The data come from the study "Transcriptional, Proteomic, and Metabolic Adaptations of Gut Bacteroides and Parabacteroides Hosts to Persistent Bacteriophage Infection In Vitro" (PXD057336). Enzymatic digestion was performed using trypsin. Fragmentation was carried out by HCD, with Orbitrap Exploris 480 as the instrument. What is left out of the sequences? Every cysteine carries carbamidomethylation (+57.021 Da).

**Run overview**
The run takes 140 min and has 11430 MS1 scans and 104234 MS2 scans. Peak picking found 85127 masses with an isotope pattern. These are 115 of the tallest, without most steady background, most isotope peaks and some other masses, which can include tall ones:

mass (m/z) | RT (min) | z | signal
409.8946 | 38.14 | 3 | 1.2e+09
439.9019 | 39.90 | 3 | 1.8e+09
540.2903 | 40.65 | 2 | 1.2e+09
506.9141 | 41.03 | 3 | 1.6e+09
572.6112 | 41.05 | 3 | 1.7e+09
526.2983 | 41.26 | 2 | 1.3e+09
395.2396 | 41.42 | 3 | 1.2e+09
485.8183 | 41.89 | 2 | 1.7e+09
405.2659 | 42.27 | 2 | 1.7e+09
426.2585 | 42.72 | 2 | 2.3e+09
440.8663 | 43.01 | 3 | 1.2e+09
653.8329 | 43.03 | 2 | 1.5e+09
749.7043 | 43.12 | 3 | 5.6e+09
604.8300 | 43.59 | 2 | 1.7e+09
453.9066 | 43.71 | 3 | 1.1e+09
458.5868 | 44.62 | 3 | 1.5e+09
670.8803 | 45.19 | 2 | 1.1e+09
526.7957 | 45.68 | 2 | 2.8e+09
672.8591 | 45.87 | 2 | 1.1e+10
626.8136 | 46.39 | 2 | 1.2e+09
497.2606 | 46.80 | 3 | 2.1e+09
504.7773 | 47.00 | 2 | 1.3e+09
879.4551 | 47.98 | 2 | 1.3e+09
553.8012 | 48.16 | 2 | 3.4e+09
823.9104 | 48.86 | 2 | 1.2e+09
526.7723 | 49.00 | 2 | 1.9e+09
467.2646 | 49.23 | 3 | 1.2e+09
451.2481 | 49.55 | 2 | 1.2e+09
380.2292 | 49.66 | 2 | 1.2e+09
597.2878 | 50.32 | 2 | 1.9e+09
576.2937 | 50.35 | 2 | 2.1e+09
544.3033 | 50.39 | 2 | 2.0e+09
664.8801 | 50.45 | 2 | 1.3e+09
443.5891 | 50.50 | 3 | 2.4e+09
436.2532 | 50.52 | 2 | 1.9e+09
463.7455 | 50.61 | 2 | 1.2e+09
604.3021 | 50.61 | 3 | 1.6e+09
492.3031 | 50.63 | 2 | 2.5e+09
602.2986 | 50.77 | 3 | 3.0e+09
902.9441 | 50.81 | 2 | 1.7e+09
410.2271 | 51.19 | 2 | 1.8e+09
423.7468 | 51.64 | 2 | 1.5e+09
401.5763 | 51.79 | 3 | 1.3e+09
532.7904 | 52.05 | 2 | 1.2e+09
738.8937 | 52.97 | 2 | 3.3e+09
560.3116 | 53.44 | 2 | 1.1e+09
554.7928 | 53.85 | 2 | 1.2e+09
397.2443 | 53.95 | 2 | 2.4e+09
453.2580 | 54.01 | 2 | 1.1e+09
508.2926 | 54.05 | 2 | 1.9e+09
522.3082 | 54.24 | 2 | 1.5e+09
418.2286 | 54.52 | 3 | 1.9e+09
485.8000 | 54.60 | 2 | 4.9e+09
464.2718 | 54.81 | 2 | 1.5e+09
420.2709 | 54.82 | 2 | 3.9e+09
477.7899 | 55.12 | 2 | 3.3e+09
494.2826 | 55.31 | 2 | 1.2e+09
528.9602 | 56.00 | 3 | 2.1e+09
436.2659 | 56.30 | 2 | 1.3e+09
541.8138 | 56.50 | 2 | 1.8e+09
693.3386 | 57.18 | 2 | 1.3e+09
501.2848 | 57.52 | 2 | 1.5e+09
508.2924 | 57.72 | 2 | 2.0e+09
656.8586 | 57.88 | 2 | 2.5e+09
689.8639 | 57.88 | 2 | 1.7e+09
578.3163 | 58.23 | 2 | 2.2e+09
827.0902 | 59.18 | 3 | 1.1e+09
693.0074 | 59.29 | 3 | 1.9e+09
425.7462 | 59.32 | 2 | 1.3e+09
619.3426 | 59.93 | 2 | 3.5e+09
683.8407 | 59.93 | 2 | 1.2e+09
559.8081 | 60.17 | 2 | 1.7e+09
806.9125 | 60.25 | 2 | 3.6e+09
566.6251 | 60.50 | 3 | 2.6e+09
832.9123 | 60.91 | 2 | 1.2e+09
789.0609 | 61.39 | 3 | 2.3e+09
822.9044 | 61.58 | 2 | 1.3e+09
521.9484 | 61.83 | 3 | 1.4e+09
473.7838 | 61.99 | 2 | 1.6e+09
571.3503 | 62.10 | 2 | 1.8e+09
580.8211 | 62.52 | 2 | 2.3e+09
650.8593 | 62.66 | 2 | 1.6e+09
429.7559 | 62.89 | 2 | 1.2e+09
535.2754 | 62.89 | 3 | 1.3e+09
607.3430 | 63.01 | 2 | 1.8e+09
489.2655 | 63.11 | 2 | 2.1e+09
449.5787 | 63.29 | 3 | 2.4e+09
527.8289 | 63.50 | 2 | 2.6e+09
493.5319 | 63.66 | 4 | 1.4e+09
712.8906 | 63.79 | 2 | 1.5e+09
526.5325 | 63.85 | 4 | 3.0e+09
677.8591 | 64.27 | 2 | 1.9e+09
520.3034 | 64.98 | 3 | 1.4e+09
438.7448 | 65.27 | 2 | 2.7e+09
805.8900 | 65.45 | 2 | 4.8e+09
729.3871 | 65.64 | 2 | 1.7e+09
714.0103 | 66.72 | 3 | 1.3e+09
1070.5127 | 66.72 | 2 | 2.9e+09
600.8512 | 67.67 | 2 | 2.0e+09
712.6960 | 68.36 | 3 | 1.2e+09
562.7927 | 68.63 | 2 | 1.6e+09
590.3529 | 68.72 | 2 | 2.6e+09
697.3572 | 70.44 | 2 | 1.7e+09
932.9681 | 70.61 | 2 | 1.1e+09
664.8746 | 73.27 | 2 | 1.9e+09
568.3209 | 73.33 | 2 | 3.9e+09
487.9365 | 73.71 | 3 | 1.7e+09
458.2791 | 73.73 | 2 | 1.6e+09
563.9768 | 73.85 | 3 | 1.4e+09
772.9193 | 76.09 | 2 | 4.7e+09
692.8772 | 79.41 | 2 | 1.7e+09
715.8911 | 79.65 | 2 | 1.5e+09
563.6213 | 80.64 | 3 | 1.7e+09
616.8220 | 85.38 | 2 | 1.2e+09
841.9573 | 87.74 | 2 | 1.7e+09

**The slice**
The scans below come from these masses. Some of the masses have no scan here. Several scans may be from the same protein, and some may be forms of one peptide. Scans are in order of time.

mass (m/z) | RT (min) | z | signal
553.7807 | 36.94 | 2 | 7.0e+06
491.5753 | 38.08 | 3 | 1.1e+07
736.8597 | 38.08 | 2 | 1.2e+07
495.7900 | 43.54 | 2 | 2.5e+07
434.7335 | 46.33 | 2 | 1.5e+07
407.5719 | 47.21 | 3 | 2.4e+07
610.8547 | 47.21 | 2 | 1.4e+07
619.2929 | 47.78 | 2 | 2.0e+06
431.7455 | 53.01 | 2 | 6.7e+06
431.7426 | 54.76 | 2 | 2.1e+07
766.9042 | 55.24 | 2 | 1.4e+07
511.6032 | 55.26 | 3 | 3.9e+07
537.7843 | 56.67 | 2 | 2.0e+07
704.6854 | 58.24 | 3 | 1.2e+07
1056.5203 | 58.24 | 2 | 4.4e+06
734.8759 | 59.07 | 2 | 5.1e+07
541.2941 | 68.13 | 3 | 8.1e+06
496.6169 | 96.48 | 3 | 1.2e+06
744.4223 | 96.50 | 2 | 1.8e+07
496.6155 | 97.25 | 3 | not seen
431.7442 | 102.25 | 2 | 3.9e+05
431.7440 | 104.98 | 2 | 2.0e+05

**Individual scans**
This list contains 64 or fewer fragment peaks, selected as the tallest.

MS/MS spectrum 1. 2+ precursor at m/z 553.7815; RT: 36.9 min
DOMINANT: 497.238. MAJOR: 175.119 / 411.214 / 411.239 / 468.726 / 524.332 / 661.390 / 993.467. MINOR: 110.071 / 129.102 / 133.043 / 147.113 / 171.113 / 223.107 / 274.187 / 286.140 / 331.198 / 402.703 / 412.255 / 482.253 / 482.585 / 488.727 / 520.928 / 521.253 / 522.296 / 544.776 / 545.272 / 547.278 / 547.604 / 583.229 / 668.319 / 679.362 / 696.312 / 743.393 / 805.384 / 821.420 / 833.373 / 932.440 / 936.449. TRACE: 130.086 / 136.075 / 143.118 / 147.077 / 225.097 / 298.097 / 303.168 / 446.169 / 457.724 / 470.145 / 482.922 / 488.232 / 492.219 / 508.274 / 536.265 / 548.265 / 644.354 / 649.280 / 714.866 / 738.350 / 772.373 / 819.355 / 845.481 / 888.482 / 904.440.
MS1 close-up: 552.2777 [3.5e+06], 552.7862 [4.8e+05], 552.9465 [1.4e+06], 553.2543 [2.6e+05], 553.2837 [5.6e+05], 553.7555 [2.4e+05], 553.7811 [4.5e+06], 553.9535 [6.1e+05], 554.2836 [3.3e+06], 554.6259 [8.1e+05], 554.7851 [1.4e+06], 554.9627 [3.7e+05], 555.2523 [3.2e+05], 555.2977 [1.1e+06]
Assignments:
  175.119 y1
  274.187 y2
  524.332 y4
  661.390 y5
  331.198 y5^2
  821.420 y6
  411.214 y6^2
  936.449 y7
  468.726 y7^2
  993.467 y8
  497.238 y8^2
  171.113 b2
  286.140 b3
  446.169 b4
  583.229 b5
  696.312 b6
  833.373 b7
  932.440 b8
  402.703 y6-17^2
  488.232 y8-18^2
  488.727 y8-17^2
  457.724 b8-18^2
  143.118 a2
  668.319 a6
  904.440 a8
  544.776 parent-18^2
  298.097 int. CH
  470.145 int. GDCH
  110.071 H immonium
  133.043 C(cam) immonium
  545.272 parent-18^2 iso1
Best match: IGDCHLHVR (confidence 0.99)

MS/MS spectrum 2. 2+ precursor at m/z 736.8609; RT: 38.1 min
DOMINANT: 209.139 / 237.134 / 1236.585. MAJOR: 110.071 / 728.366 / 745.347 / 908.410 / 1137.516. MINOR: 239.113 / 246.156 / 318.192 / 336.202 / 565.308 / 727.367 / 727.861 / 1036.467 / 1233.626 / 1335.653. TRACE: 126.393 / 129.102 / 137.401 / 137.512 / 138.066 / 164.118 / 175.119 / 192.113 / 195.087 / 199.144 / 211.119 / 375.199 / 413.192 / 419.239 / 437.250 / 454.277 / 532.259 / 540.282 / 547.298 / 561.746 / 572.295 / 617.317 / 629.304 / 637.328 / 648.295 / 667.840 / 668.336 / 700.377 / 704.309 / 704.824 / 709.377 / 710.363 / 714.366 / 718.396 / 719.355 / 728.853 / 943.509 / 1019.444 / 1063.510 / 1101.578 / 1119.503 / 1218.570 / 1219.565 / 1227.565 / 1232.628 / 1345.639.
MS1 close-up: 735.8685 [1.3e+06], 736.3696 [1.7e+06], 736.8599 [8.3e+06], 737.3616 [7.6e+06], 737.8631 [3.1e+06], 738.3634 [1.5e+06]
Assignments:
  175.119 y1
  246.156 y2
  375.199 y3
  648.295 y6
  745.347 y7
  908.410 y8
  1036.467 y9
  1137.516 y10
  1236.585 y11
  1335.653 y12
  668.336 y12^2
  237.134 b2
  336.202 b3
  437.250 b4
  565.308 b5
  728.366 b6
  1227.565 b11
  1019.444 y9-17
  1119.503 y10-18
  1218.570 y11-18
  1219.565 y11-17
  318.192 b3-18
  419.239 b4-18
  547.298 b5-18
  710.363 b6-18
  209.139 a2
  700.377 a6
  727.861 parent-18^2
  199.144 int. VV
  110.071 H immonium
Best match: HVVTQYPGSEEAR (confidence 0.99)

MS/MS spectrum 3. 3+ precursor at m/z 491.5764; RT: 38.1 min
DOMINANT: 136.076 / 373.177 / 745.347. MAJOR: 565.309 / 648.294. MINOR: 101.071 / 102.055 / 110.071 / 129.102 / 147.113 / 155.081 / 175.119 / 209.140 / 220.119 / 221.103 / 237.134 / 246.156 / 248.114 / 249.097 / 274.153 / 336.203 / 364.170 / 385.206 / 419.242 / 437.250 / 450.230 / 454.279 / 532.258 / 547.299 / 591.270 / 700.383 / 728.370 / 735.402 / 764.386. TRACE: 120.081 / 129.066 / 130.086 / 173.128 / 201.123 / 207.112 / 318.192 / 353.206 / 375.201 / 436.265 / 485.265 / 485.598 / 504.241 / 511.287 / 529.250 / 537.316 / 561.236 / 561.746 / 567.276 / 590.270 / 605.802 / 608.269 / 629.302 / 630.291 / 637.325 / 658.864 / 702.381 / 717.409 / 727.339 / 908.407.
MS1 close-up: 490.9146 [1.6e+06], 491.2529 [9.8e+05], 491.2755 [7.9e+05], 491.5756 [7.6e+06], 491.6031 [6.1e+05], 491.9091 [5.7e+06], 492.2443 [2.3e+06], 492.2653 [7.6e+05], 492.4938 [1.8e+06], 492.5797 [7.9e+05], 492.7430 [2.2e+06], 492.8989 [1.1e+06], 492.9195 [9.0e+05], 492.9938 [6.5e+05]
The same neutral mass as scan 2, in a different charge state and at about the same time. Shared peaks include that scan's b5, b6, y1, y2, y3, y6, y7 and y8.
Assignments:
  175.119 y1
  246.156 y2
  375.201 y3
  504.241 y4
  591.270 y5
  648.294 y6
  745.347 y7
  373.177 y7^2
  908.407 y8
  237.134 b2
  336.203 b3
  437.250 b4
  565.309 b5
  728.370 b6
  727.339 y7-18
  364.170 y7-18^2
  318.192 b3-18
  419.242 b4-18
  547.299 b5-18
  274.153 b5-18^2
  209.140 a2
  537.316 a5
  155.081 int. PG
  173.128 int. VT-28
  201.123 int. VT
  101.071 Q immonium
  102.055 E immonium
  110.071 H immonium
  136.076 Y immonium
Best match: HVVTQYPGSEEAR (confidence 0.99)

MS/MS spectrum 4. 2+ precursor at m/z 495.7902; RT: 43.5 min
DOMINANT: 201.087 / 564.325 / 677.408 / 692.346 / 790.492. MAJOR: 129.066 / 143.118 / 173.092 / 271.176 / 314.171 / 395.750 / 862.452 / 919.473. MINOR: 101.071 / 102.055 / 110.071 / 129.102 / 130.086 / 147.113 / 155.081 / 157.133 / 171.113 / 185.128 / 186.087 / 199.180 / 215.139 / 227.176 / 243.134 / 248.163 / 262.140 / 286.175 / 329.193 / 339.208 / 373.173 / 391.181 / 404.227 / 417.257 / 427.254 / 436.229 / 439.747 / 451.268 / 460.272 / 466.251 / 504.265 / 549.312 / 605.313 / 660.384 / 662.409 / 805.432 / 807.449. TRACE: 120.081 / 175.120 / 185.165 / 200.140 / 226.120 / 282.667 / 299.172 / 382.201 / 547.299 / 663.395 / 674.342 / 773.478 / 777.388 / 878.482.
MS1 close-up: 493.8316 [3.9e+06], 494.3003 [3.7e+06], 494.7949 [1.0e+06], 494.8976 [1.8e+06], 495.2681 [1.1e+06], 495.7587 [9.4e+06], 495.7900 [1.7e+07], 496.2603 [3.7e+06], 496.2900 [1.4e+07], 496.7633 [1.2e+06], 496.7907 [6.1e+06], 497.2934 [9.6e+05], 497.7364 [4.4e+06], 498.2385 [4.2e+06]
Assignments:
  147.113 y1
  417.257 y3
  564.325 y4
  282.667 y4^2
  677.408 y5
  339.208 y5^2
  790.492 y6
  395.750 y6^2
  460.272 y7^2
  201.087 b2
  314.171 b3
  427.254 b4
  129.102 y1-18
  130.086 y1-17
  547.299 y4-17
  660.384 y5-17
  451.268 y7-18^2
  173.092 a2
  286.175 a3
  199.180 int. IL-28
  215.139 int. EI-28
  227.176 int. IL
  243.134 int. EI
  102.055 E immonium
  120.081 F immonium
Best match: AEILFNRK (confidence 0.99)
Likely also present: AGGISTLEDK, charge 2, m/z 495.76; its peaks: b2 129.066, b3 186.087, y2 262.140, b4 299.172, y3 391.181, y4 504.265, y5 605.313, y6 692.346, y7 805.432, y8 862.452, y9 919.473

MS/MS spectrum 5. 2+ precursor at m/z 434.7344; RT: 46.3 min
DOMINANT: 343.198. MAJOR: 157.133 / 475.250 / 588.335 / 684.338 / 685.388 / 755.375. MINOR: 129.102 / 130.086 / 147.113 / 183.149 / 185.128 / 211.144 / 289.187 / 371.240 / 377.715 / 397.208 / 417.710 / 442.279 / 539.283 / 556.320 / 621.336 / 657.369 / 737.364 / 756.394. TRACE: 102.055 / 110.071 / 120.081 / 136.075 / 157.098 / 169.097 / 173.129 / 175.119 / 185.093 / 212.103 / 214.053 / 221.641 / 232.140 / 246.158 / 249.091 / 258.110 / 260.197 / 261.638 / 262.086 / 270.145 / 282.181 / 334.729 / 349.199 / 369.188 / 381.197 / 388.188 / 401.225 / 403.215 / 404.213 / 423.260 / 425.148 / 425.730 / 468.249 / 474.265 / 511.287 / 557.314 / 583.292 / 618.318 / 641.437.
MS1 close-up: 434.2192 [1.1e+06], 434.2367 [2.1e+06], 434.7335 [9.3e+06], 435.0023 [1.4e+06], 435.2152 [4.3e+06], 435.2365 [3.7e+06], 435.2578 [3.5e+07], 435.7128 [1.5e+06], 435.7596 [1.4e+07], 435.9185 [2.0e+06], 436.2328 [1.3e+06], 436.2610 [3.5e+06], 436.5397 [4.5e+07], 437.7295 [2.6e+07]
Assignments:
  147.113 y1
  260.197 y2
  423.260 y3
  583.292 y4
  684.338 y5
  755.375 y6
  185.128 b2
  129.102 y1-18
  130.086 y1-17
  737.364 y6-18
  369.188 y6-18^2
  157.133 a2
  425.730 parent-18^2
  425.148 int. TCY
  136.075 Y immonium
Best match: LATCYLK (confidence 0.99)
Likely also present: LAPLADAAK, charge 2, m/z 435.26; its peaks: b3 282.181, y3 289.187, y4 404.213, y5 475.250, y6 588.335, y7 685.388

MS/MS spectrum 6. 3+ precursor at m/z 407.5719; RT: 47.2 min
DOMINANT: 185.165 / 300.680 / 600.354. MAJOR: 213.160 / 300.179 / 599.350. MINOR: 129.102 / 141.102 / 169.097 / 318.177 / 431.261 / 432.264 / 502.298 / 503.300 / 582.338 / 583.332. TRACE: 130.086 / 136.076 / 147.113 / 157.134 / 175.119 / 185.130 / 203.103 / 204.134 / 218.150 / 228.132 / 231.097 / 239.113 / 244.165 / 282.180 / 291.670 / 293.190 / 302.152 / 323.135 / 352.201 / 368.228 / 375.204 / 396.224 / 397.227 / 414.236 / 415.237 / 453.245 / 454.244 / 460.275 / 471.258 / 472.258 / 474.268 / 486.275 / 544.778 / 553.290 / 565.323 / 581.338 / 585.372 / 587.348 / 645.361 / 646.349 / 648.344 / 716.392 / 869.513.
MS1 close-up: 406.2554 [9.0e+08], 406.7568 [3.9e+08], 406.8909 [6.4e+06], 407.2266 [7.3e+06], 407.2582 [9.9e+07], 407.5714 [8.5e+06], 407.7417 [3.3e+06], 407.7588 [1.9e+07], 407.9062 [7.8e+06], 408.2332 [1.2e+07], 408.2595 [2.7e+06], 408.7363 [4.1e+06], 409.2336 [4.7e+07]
Assignments:
  147.113 y1
  218.150 y2
  460.275 y4
  869.513 y9
  352.201 b3
  648.344 b7
  129.102 y1-18
  130.086 y1-17
Best match: ITHPGAAILEAK (confidence 0.80) / IAHPGTAILEAK (confidence 0.10)
Likely also present: VIPALNGK, charge 2, m/z 406.26; its peaks: y2 204.134, b2 213.160, y3 318.177, y4 431.261, y5 502.298, y6 599.350

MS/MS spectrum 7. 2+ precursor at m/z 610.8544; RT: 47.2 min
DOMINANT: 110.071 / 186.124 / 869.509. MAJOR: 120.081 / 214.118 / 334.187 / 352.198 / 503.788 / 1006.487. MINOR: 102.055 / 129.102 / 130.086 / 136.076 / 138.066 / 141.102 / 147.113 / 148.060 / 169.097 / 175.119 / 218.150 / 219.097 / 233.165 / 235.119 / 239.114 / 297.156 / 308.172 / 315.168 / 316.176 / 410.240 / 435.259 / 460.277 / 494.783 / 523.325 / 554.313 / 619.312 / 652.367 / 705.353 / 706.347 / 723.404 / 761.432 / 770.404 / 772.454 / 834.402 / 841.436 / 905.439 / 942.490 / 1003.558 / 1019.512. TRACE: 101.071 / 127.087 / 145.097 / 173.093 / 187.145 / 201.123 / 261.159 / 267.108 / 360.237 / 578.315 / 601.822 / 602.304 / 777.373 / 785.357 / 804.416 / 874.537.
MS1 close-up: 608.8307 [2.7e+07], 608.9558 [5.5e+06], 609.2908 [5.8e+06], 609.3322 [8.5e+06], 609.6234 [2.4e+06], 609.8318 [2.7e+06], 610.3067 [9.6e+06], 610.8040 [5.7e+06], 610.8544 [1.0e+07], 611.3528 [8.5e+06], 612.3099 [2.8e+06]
Assignments:
  147.113 y1
  218.150 y2
  460.277 y4
  772.454 y8
  869.509 y9
  435.259 y9^2
  503.788 y10^2
  554.313 y11^2
  352.198 b3
  761.432 b8
  1003.558 b10
  129.102 y1-18
  130.086 y1-17
  201.123 y2-17
  494.783 y10-18^2
  334.187 b3-18
  187.145 a2
  235.119 int. HP
  239.114 int. TH
  297.156 int. PGAA
  410.240 int. PGAAI
  523.325 int. PGAAIL
  102.055 E immonium
  110.071 H immonium
Best match: ITHPGAAILEAK (confidence 0.99)
Likely also present: NVTAGASPM[Oxidation]DIK, charge 2, m/z 610.30; its peaks: b2 214.118, b3 315.168, y5 619.312, y6 706.347, y8 834.402, y9 905.439, y10 1006.487

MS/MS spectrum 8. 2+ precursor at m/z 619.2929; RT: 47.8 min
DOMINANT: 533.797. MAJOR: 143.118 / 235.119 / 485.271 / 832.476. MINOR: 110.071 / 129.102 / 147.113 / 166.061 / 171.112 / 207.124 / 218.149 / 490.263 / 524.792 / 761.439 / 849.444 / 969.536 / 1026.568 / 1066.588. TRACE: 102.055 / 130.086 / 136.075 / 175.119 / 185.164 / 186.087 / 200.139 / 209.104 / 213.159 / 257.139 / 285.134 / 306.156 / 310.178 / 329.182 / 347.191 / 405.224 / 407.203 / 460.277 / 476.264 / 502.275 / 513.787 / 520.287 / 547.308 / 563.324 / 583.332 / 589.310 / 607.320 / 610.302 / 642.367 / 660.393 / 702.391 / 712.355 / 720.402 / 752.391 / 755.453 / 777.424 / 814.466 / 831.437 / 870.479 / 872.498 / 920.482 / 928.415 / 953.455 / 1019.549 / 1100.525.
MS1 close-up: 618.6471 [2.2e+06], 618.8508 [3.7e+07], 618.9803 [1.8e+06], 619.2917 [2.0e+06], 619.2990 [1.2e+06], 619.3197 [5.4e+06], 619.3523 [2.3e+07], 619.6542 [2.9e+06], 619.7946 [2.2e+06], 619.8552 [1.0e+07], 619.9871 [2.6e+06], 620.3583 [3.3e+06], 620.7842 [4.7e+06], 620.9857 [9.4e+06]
Assignments:
  147.113 y1
  310.178 y2
  953.455 y8
  1100.525 y9
  285.134 b2
  928.415 b8
  129.102 y1-18
  130.086 y1-17
  257.139 a2
  110.071 H immonium
  136.075 Y immonium
Best match: HFDQALTDYK (confidence 0.90)
Likely also present: AVPHATLSIEAK, charge 2, m/z 618.85; its peaks: b2 171.112, y2 218.149, y3 347.191, b4 405.224, y4 460.277, b5 476.264, y5 547.308, y6 660.393, y7 761.439, b8 777.424, y8 832.476, y9 969.536, b10 1019.549, y10 1066.588

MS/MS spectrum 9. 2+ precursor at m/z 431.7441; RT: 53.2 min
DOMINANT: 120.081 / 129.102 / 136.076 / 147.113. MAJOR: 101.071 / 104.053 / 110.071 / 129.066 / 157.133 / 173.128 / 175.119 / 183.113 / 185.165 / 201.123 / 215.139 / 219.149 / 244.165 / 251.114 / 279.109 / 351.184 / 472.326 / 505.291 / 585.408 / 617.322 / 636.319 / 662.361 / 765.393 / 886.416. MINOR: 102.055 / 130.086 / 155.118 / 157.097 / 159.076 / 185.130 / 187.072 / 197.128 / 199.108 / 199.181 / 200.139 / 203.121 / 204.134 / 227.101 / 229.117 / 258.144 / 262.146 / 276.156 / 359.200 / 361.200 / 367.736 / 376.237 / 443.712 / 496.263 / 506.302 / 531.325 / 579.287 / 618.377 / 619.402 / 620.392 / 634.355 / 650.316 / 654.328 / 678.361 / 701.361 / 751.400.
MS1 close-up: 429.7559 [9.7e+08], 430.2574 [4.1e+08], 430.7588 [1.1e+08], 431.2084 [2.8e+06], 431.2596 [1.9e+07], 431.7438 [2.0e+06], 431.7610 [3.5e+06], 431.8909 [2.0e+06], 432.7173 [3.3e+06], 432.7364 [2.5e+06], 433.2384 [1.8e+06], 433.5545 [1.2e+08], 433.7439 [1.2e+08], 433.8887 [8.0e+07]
Assignments:
  147.113 y1
  531.325 y4
  678.361 y5
  185.130 b2
  129.102 y1-18
  130.086 y1-17
  157.133 a2
  104.053 M immonium
Best match: LAM[Oxidation]RDLK (confidence 0.35)

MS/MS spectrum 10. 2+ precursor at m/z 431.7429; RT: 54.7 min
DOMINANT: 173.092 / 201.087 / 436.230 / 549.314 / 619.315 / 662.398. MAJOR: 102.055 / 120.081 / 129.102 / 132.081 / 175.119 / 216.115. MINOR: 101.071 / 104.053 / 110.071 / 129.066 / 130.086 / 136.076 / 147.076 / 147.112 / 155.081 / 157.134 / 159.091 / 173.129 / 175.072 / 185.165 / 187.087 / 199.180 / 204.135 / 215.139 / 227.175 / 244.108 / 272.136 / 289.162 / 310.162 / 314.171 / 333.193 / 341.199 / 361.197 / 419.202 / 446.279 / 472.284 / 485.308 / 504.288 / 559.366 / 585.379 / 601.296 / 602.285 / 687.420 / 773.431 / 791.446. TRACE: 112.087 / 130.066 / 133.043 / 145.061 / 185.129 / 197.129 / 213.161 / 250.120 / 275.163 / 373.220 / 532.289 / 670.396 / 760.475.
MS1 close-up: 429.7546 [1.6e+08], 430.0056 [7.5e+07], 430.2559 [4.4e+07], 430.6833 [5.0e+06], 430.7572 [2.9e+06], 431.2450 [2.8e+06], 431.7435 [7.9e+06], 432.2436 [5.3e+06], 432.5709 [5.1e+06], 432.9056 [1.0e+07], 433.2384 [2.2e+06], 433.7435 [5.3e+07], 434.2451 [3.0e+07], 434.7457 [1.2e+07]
Compared with scan 4, the neutral mass is about 128.09 Da lighter. The peaks in common include scan 4's b2 and b3. Shifted by that mass, divided by the ion's charge: that scan's y3 to 289.162 (y2 here), y4 to 436.230 (y3 here), y5 to 549.314 (y4 here), y5^2 to 275.163 (y4^2 here), y6 to 662.398 (y5 here).
Assignments:
  175.119 y1
  289.162 y2
  436.230 y3
  549.314 y4
  275.163 y4^2
  662.398 y5
  791.446 y6
  201.087 b2
  314.171 b3
  272.136 y2-17
  419.202 y3-17
  532.289 y4-17
  773.431 y6-18
  173.092 a2
  199.180 int. IL-28
  227.175 int. IL
  102.055 E immonium
  112.087 R-17 immonium
  120.081 F immonium
Best match: AEILFNR (confidence 0.99)

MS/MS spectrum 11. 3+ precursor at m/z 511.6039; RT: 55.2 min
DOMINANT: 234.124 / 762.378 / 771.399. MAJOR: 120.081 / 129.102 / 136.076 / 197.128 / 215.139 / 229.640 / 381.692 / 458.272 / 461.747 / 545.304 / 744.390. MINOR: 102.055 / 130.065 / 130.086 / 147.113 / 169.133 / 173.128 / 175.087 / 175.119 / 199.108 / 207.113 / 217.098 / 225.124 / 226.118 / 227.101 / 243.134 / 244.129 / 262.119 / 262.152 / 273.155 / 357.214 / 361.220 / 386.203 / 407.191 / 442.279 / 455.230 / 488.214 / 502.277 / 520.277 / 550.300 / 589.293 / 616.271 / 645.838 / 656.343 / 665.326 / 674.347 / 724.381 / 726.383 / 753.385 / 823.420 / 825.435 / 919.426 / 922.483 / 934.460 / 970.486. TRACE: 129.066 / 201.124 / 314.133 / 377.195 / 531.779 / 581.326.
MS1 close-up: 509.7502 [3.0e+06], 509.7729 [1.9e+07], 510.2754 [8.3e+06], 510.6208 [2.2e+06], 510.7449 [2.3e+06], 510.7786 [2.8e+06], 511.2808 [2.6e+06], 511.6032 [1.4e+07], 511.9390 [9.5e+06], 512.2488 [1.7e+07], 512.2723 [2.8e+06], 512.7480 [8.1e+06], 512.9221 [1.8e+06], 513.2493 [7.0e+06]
Assignments:
  175.119 y1
  262.152 y2
  361.220 y3
  458.272 y4
  229.640 y4^2
  545.304 y5
  273.155 y5^2
  674.347 y6
  771.399 y7
  386.203 y7^2
  934.460 y8
  531.779 y9^2
  589.293 y10^2
  645.838 y11^2
  243.134 b2
  753.385 y7-18
  377.195 y7-18^2
  225.124 b2-18
  581.326 b5-18
  744.390 b6-18
  970.486 b8-18
  102.055 a1
  215.139 a2
  169.133 int. PV-28
  197.128 int. PV
  199.108 int. PE-28
  227.101 int. PE
  244.129 int. DK
  314.133 int. PES
  357.214 int. LDK
  407.191 int. DKY
  520.277 int. LDKY
  136.076 Y immonium
Best match: ELLDKYPESPVSR (confidence 0.99)

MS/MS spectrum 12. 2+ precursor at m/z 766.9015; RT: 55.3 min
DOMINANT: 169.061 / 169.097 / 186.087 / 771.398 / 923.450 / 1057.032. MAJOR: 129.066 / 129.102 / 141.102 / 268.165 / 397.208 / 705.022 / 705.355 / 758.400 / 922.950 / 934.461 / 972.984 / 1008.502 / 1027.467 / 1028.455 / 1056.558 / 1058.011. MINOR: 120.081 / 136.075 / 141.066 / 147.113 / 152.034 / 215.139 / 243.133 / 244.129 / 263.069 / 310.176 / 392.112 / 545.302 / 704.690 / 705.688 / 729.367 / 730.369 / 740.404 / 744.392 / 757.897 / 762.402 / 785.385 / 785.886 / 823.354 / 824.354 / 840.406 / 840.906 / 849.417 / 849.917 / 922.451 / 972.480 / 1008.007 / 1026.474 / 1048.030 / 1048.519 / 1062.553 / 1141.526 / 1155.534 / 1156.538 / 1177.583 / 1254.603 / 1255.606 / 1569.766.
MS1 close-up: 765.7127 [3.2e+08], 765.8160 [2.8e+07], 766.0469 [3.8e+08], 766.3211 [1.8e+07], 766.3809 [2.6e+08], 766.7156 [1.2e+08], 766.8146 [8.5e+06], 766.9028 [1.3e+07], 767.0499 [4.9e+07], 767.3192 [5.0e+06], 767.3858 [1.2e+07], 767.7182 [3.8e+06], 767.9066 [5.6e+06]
The same neutral mass as scan 11, in a different charge state and at about the same time. Recurring here: that scan's b2, y5, y7 and y8.
Assignments:
  545.302 y5
  771.398 y7
  934.461 y8
  1062.553 y9
  1177.583 y10
  243.133 b2
  762.402 b6
  744.392 b6-18
  215.139 a2
  757.897 parent-18^2
  136.075 Y immonium
  758.400 parent-18^2 iso1
Best match: ELLDKYPESPVSR (confidence 0.99)

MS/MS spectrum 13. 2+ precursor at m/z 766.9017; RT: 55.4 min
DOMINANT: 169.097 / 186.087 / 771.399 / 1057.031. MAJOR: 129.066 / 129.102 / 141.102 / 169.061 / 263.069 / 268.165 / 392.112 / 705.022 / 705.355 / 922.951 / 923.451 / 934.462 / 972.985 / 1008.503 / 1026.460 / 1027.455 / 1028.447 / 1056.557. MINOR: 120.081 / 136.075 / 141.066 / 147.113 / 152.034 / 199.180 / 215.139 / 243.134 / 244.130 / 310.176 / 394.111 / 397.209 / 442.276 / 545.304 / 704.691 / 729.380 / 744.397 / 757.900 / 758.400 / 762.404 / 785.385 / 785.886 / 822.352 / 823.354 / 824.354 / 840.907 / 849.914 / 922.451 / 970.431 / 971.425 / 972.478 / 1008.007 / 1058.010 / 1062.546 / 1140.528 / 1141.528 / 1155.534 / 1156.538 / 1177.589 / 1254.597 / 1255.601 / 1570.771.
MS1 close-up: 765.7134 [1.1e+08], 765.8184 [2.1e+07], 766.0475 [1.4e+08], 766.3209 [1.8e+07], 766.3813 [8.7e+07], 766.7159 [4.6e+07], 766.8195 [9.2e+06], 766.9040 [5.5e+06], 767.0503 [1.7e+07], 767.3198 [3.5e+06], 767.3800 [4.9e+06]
Same precursor as scan 12 and at about the same time. Recurring here: scan 12's b2, b6, y5, y7, y8 and y10.
Assignments:
  545.304 y5
  771.399 y7
  934.462 y8
  1177.589 y10
  243.134 b2
  762.404 b6
  744.397 b6-18
  215.139 a2
  757.900 parent-18^2
  136.075 Y immonium
  758.400 parent-18^2 iso1
Best match: ELLDKYPESPVSR (confidence 0.99)

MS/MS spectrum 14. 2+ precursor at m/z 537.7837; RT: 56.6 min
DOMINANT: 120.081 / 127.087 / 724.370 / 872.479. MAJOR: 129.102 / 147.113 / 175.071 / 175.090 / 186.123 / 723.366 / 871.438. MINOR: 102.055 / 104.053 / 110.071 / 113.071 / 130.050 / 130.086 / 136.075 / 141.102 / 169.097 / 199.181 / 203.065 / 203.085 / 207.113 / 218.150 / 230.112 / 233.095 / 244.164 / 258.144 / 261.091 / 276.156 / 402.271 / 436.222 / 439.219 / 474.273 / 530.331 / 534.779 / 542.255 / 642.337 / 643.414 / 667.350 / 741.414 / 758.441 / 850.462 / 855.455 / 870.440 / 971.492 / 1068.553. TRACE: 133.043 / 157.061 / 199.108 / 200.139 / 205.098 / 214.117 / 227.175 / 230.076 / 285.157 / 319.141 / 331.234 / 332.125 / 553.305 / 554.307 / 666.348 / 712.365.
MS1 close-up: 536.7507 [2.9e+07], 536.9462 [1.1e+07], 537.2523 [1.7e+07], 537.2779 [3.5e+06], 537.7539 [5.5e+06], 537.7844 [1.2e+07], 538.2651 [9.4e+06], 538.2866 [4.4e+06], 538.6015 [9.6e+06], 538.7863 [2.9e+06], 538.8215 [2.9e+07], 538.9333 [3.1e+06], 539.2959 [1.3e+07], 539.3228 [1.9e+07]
Assignments:
  147.113 y1
  218.150 y2
  331.234 y3
  402.271 y4
  530.331 y5
  643.414 y6
  758.441 y7
  872.479 y8
  203.085 b2
  129.102 y1-18
  130.086 y1-17
  200.139 y2-18
  741.414 y7-17
  855.455 y8-17
  175.090 a2
  104.053 M immonium
Best match: AMNDLQALAK (confidence 0.99)
Likely also present: DSFGNIYEK, charge 2, m/z 536.75; its peaks: b2 203.065, y2 276.156, y3 439.219, y5 666.348, y6 723.366, y7 870.440

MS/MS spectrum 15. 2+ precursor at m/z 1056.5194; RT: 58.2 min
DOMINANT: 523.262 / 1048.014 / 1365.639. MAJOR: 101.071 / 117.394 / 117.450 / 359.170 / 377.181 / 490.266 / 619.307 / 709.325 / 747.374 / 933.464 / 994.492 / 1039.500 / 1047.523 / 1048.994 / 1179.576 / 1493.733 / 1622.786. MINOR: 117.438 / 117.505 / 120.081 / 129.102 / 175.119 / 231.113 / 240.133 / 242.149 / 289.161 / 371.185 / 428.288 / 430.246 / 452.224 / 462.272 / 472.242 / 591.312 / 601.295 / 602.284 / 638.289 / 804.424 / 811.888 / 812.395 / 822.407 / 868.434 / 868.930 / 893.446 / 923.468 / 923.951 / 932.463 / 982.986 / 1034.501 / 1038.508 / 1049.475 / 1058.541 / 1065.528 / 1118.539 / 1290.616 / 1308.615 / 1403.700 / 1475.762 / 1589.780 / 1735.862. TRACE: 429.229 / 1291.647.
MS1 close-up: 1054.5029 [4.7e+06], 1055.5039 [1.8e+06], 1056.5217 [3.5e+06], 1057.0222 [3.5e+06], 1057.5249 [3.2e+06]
Assignments:
  175.119 y1
  289.161 y2
  452.224 y3
  523.262 y4
  638.289 y5
  709.325 y6
  822.407 y7
  893.446 y8
  994.492 y9
  1065.528 y10
  1179.576 y11
  1308.615 y12
  1365.639 y13
  1493.733 y14
  747.374 y14^2
  1622.786 y15
  811.888 y15^2
  1735.862 y16
  868.434 y16^2
  932.463 y17^2
  982.986 y18^2
  377.181 b3
  490.266 b4
  619.307 b5
  804.424 b7
  933.464 b8
  1118.539 b10
  1589.780 b15
  923.951 y17-17^2
  231.113 b2-18
  359.170 b3-18
  601.295 b5-18
  602.284 b5-17
  462.272 a4
  591.312 a5
  1048.014 parent-17^2
  242.149 int. QL
  472.242 int. TQLE
  101.071 Q immonium
  120.081 F immonium
  812.395 y15^2 iso1
  868.930 y16^2 iso1
Best match: FTQLEKGENATALADAYNR (confidence 0.99)

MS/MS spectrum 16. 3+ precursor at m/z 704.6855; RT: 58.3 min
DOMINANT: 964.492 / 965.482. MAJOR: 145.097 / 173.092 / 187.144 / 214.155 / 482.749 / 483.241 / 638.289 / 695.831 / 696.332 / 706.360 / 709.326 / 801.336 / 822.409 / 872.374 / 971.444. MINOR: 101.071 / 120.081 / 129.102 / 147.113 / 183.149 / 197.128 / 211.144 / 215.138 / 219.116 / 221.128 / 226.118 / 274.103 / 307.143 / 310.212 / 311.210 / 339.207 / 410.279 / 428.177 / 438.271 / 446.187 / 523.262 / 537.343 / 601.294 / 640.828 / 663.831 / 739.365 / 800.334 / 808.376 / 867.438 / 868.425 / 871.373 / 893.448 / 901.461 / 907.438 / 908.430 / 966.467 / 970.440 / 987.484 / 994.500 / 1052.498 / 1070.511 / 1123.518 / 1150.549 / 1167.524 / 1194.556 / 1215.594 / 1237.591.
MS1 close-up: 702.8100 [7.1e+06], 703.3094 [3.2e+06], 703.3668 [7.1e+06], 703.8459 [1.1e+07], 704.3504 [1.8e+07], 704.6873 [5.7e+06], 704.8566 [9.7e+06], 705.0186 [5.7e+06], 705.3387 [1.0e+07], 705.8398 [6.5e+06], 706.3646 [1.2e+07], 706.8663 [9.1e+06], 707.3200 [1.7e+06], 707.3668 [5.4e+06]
The same neutral mass as scan 15, in a different charge state and at about the same time. Recurring here: that scan's y4, y5, y6, y7, y8 and y9.
Assignments:
  523.262 y4
  638.289 y5
  709.326 y6
  822.409 y7
  893.448 y8
  994.500 y9
  601.294 b5-18
  221.128 a2
  101.071 Q immonium
  120.081 F immonium
Best match: FTQLEKGENATALADAYNR (confidence 0.90)
Likely also present: TASGEPGLNYLCK, charge 2, m/z 705.34; its peaks: y1 147.113, b2 173.092, y2 307.143, b5 446.187, y7 867.438, y8 964.492, y10 1150.549, y11 1237.591

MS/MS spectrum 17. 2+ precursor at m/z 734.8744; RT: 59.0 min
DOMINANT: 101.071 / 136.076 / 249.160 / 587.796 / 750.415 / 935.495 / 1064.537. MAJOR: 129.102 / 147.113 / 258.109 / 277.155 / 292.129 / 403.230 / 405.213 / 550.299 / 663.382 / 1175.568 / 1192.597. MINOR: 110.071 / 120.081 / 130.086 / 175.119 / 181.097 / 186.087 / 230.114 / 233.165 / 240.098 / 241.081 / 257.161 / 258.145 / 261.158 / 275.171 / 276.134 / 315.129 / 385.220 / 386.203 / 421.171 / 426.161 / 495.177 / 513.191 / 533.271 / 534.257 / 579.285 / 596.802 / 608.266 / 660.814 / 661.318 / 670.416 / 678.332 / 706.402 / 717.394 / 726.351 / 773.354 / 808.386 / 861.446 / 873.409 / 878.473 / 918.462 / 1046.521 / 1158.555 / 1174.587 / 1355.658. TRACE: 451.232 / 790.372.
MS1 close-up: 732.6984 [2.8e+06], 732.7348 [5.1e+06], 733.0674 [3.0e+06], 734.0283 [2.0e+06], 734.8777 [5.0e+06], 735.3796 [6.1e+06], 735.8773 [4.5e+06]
Assignments:
  147.113 y1
  275.171 y2
  403.230 y3
  550.299 y4
  663.382 y5
  750.415 y6
  878.473 y7
  935.495 y8
  1064.537 y9
  1192.597 y10
  596.802 y10^2
  1355.658 y11
  678.332 y11^2
  277.155 b2
  405.213 b3
  534.257 b4
  129.102 y1-18
  130.086 y1-17
  257.161 y2-18
  258.145 y2-17
  385.220 y3-18
  386.203 y3-17
  533.271 y4-17
  861.446 y7-17
  918.462 y8-17
  1046.521 y9-18
  1174.587 y10-18
  1175.568 y10-17
  587.796 y10-18^2
  249.160 a2
  186.087 int. GQ
  230.114 int. QE-28
  233.165 int. LF-28
  240.098 int. QE-18
  258.109 int. QE
  261.158 int. LF
  276.134 int. FQ
  292.129 int. YQ
  315.129 int. QEG
  421.171 int. YQE
  101.071 Q immonium
  120.081 F immonium
  136.076 Y immonium
Best match: LYQEGQSLFQQK (confidence 0.99)

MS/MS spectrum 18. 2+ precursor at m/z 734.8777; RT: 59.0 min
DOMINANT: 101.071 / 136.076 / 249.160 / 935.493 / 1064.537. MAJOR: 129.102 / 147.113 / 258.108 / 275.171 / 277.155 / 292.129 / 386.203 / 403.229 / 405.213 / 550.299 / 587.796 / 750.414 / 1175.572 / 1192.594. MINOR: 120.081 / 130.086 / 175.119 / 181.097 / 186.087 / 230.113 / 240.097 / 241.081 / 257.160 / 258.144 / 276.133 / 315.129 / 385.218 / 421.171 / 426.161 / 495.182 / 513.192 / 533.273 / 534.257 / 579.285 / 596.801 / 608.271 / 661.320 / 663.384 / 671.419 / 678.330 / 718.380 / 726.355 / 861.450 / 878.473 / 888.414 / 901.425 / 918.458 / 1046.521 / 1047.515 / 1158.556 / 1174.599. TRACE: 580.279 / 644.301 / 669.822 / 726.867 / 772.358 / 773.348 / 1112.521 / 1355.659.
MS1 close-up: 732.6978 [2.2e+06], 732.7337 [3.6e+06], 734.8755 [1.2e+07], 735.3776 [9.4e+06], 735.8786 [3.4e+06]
Same precursor as scan 17 and at about the same time. The peaks in common include that scan's y6, y7, y8, y9, y10, y10^2, y11 and y11^2.
Assignments:
  147.113 y1
  275.171 y2
  403.229 y3
  550.299 y4
  663.384 y5
  750.414 y6
  878.473 y7
  935.493 y8
  1064.537 y9
  1192.594 y10
  596.801 y10^2
  1355.659 y11
  678.330 y11^2
  277.155 b2
  405.213 b3
  534.257 b4
  129.102 y1-18
  130.086 y1-17
  257.160 y2-18
  258.144 y2-17
  385.218 y3-18
  386.203 y3-17
  533.273 y4-17
  861.450 y7-17
  1046.521 y9-18
  1047.515 y9-17
  1175.572 y10-17
  587.796 y10-18^2
  669.822 y11-17^2
  249.160 a2
  726.355 parent-17^2
  186.087 int. GQ
  230.113 int. QE-28
  240.097 int. QE-18
  258.108 int. QE
  276.133 int. FQ
  292.129 int. YQ
  315.129 int. QEG
  421.171 int. YQE
  101.071 Q immonium
  120.081 F immonium
  136.076 Y immonium
Best match: LYQEGQSLFQQK (confidence 0.99)

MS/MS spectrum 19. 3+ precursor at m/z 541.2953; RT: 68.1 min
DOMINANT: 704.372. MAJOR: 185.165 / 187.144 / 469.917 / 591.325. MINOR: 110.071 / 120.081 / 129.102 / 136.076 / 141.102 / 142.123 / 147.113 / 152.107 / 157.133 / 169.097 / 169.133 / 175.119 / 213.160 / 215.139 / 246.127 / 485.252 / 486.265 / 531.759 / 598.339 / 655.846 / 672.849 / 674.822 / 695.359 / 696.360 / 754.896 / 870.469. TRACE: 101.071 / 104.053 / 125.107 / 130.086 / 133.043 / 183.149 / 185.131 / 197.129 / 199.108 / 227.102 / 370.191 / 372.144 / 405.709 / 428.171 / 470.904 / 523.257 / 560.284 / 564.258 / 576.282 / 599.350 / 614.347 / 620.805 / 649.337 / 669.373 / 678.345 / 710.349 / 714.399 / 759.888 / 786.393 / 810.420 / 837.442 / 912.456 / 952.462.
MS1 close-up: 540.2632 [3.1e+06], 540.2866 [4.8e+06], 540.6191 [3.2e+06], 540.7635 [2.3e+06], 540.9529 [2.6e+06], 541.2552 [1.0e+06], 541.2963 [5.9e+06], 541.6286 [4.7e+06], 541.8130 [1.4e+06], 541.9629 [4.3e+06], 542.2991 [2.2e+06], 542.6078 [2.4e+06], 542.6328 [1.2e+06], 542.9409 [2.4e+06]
Assignments:
  175.119 y1
  485.252 y3
  598.339 y4
  669.373 y5
  912.456 y7
  591.325 y9^2
  655.846 y10^2
  704.372 y11^2
  469.917 y11^3
  754.896 y12^2
  215.139 b2
  197.129 b2-18
  187.144 a2
  199.108 int. TP
  227.102 int. PE
  120.081 F immonium
  136.076 Y immonium
Best match: LTPELRNEALYFR (confidence 0.99)

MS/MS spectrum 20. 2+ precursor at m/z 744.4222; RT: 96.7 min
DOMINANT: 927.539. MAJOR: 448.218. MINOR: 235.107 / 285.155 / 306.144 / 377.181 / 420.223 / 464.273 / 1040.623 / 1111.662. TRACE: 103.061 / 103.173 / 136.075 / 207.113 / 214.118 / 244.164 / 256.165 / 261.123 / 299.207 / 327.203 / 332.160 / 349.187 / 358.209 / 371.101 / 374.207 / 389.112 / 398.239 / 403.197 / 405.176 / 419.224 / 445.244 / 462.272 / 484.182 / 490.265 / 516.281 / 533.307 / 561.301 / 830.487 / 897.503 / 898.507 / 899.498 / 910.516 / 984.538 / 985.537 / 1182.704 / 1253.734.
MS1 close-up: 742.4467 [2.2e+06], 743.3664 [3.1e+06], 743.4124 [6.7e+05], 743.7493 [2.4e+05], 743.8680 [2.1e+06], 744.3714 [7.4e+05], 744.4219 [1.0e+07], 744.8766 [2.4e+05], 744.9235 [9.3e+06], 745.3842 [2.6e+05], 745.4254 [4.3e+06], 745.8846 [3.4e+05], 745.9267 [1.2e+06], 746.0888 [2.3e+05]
Assignments:
  830.487 y7
  927.539 y8
  464.273 y8^2
  1040.623 y9
  1111.662 y10
  1182.704 y11
  1253.734 y12
  235.107 b2
  306.144 b3
  377.181 b4
  448.218 b5
  561.301 b6
  910.516 y8-17
  207.113 a2
  349.187 a4
  420.223 a5
  533.307 a6
  214.118 int. AAA
  256.165 int. AAI
  327.203 int. AAAI
  136.075 Y immonium
Best match: AYAAAIPPLQAFVR (confidence 0.90)

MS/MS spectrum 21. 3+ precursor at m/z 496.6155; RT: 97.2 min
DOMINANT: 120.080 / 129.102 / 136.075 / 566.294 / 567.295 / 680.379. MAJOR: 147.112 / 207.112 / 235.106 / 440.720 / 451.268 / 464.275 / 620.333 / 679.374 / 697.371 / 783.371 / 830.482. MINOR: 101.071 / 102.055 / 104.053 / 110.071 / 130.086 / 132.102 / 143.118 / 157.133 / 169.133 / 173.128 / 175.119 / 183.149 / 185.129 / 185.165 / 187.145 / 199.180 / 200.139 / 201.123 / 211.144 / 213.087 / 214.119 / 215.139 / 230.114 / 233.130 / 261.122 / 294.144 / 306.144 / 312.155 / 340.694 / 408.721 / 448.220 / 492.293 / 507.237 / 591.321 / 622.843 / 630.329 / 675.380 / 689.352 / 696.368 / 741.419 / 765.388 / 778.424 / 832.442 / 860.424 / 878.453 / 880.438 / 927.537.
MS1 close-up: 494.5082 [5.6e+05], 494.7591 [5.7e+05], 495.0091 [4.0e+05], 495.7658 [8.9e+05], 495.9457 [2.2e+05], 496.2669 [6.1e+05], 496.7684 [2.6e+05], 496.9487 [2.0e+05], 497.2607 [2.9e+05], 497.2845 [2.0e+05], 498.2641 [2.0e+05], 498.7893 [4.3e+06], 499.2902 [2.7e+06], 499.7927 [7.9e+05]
The same neutral mass as scan 20, in a different charge state. Shared peaks include that scan's b2, b3, b5, y7, y8 and y8^2.
Assignments:
  175.119 y1
  492.293 y4
  830.482 y7
  927.537 y8
  464.275 y8^2
  235.106 b2
  306.144 b3
  448.220 b5
  207.112 a2
  214.119 int. AAA
  101.071 Q immonium
  120.080 F immonium
  136.075 Y immonium
Best match: AYAAAIPPLQAFVR (confidence 0.99)

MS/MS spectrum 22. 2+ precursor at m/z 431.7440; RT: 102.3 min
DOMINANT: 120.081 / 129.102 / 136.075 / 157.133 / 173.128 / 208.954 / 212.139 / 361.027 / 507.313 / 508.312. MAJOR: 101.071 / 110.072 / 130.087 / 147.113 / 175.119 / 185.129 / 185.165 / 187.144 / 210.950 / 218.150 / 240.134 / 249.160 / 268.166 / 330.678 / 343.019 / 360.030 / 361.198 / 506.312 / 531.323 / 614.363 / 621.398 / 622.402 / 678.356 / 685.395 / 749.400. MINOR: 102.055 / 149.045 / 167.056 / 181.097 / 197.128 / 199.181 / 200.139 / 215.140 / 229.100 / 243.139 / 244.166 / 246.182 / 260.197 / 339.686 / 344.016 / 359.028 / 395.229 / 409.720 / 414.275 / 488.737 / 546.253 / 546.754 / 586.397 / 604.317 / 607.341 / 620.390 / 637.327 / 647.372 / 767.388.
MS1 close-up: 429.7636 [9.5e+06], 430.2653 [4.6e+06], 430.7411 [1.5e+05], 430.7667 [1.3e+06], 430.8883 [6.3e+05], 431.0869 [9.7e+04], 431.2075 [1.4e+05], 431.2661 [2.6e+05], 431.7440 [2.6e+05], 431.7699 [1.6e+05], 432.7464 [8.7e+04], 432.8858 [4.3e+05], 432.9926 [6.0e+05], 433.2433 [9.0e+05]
Assignments:
  147.113 y1
  260.197 y2
  531.323 y4
  678.356 y5
  339.686 y5^2
  749.400 y6
  185.129 b2
  129.102 y1-18
  130.087 y1-17
  614.363 y5-64
  330.678 y5-18^2
  685.395 y6-64
  268.166 b3-64
  157.133 a2
Best match: LAM[Oxidation]RDLK (confidence 0.75)

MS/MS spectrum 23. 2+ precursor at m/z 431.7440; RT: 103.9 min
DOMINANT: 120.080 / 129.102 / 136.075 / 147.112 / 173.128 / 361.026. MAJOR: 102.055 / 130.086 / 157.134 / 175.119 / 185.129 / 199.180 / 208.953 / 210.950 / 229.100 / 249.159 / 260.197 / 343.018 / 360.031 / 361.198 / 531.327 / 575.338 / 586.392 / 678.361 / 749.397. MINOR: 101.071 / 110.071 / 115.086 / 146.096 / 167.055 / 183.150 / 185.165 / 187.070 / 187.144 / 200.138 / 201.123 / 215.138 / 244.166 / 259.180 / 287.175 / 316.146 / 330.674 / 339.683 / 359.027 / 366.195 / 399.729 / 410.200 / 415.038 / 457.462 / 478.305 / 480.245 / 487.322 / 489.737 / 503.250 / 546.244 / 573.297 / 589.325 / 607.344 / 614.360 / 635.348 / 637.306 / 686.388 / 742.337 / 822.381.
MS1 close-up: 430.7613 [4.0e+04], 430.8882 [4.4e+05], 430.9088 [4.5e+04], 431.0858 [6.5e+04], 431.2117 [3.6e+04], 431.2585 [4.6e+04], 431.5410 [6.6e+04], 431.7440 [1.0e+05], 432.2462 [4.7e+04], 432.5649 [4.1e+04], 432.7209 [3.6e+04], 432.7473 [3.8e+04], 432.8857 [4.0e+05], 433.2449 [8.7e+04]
Assignments:
  147.112 y1
  260.197 y2
  531.327 y4
  678.361 y5
  339.683 y5^2
  749.397 y6
  185.129 b2
  129.102 y1-18
  130.086 y1-17
  614.360 y5-64
  330.674 y5-18^2
  366.195 y6-18^2
  157.134 a2
Best match: LAM[Oxidation]RDLK (confidence 0.80)

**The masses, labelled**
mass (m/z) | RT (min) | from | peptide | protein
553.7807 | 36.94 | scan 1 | IGDCHLHVR | Tol-pal system protein YbgF (A0A6N2UYN2)
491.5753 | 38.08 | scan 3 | HVVTQYPGSEEAR | Tol-pal system protein YbgF (A0A6N2UYN2)
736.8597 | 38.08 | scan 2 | HVVTQYPGSEEAR | Tol-pal system protein YbgF (A0A6N2UYN2)
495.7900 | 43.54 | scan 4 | AEILFNRK | Tol-pal system protein YbgF (A0A6N2UYN2)
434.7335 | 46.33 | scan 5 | LATCYLK | Tol-pal system protein YbgF (A0A6N2UYN2)
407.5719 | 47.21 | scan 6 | ITHPGAAILEAK (uncertain) | Tol-pal system protein YbgF (A0A6N2UYN2), if the peptide is right
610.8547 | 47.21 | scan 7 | ITHPGAAILEAK | Tol-pal system protein YbgF (A0A6N2UYN2)
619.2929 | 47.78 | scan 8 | HFDQALTDYK | Tol-pal system protein YbgF (A0A6N2UYN2)
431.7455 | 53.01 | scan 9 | LAM[Oxidation]RDLK (only a guess) | Tol-pal system protein YbgF (A0A6N2UYN2), if the peptide is right
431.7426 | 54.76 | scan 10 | AEILFNR | Tol-pal system protein YbgF (A0A6N2UYN2)
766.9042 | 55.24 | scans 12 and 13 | ELLDKYPESPVSR | Tol-pal system protein YbgF (A0A6N2UYN2)
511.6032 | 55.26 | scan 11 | ELLDKYPESPVSR | Tol-pal system protein YbgF (A0A6N2UYN2)
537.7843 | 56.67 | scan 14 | AMNDLQALAK | Tol-pal system protein YbgF (A0A6N2UYN2)
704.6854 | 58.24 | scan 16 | FTQLEKGENATALADAYNR | Tol-pal system protein YbgF (A0A6N2UYN2)
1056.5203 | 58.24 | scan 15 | FTQLEKGENATALADAYNR | Tol-pal system protein YbgF (A0A6N2UYN2)
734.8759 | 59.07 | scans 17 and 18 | LYQEGQSLFQQK | Tol-pal system protein YbgF (A0A6N2UYN2)
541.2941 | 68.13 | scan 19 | LTPELRNEALYFR | Tol-pal system protein YbgF (A0A6N2UYN2)
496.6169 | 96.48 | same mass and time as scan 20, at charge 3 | AYAAAIPPLQAFVR | Tol-pal system protein YbgF (A0A6N2UYN2)
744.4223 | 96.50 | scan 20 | AYAAAIPPLQAFVR | Tol-pal system protein YbgF (A0A6N2UYN2)
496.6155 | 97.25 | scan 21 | AYAAAIPPLQAFVR | Tol-pal system protein YbgF (A0A6N2UYN2)
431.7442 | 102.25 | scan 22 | LAM[Oxidation]RDLK (uncertain) | Tol-pal system protein YbgF (A0A6N2UYN2), if the peptide is right
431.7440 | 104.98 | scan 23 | LAM[Oxidation]RDLK (uncertain) | Tol-pal system protein YbgF (A0A6N2UYN2), if the peptide is right

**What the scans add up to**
- Scans 1, 2, 3, 4, 5, 7, 8, 10, 11, 12, 13, 14, 15, 16, 17, 18, 19, 20 and 21: 13 peptides of Tol-pal system protein YbgF (BILFYP9_02324, A0A6N2UYN2, Bacteroides intestinalis). These scans cover residues 34-59, 154-160, 428-439, 543-570, 653-665, 690-702, 820-837, 882-894 and 907-916 of its 1010 residues. Scans 6, 9, 22 and 23 may belong here too.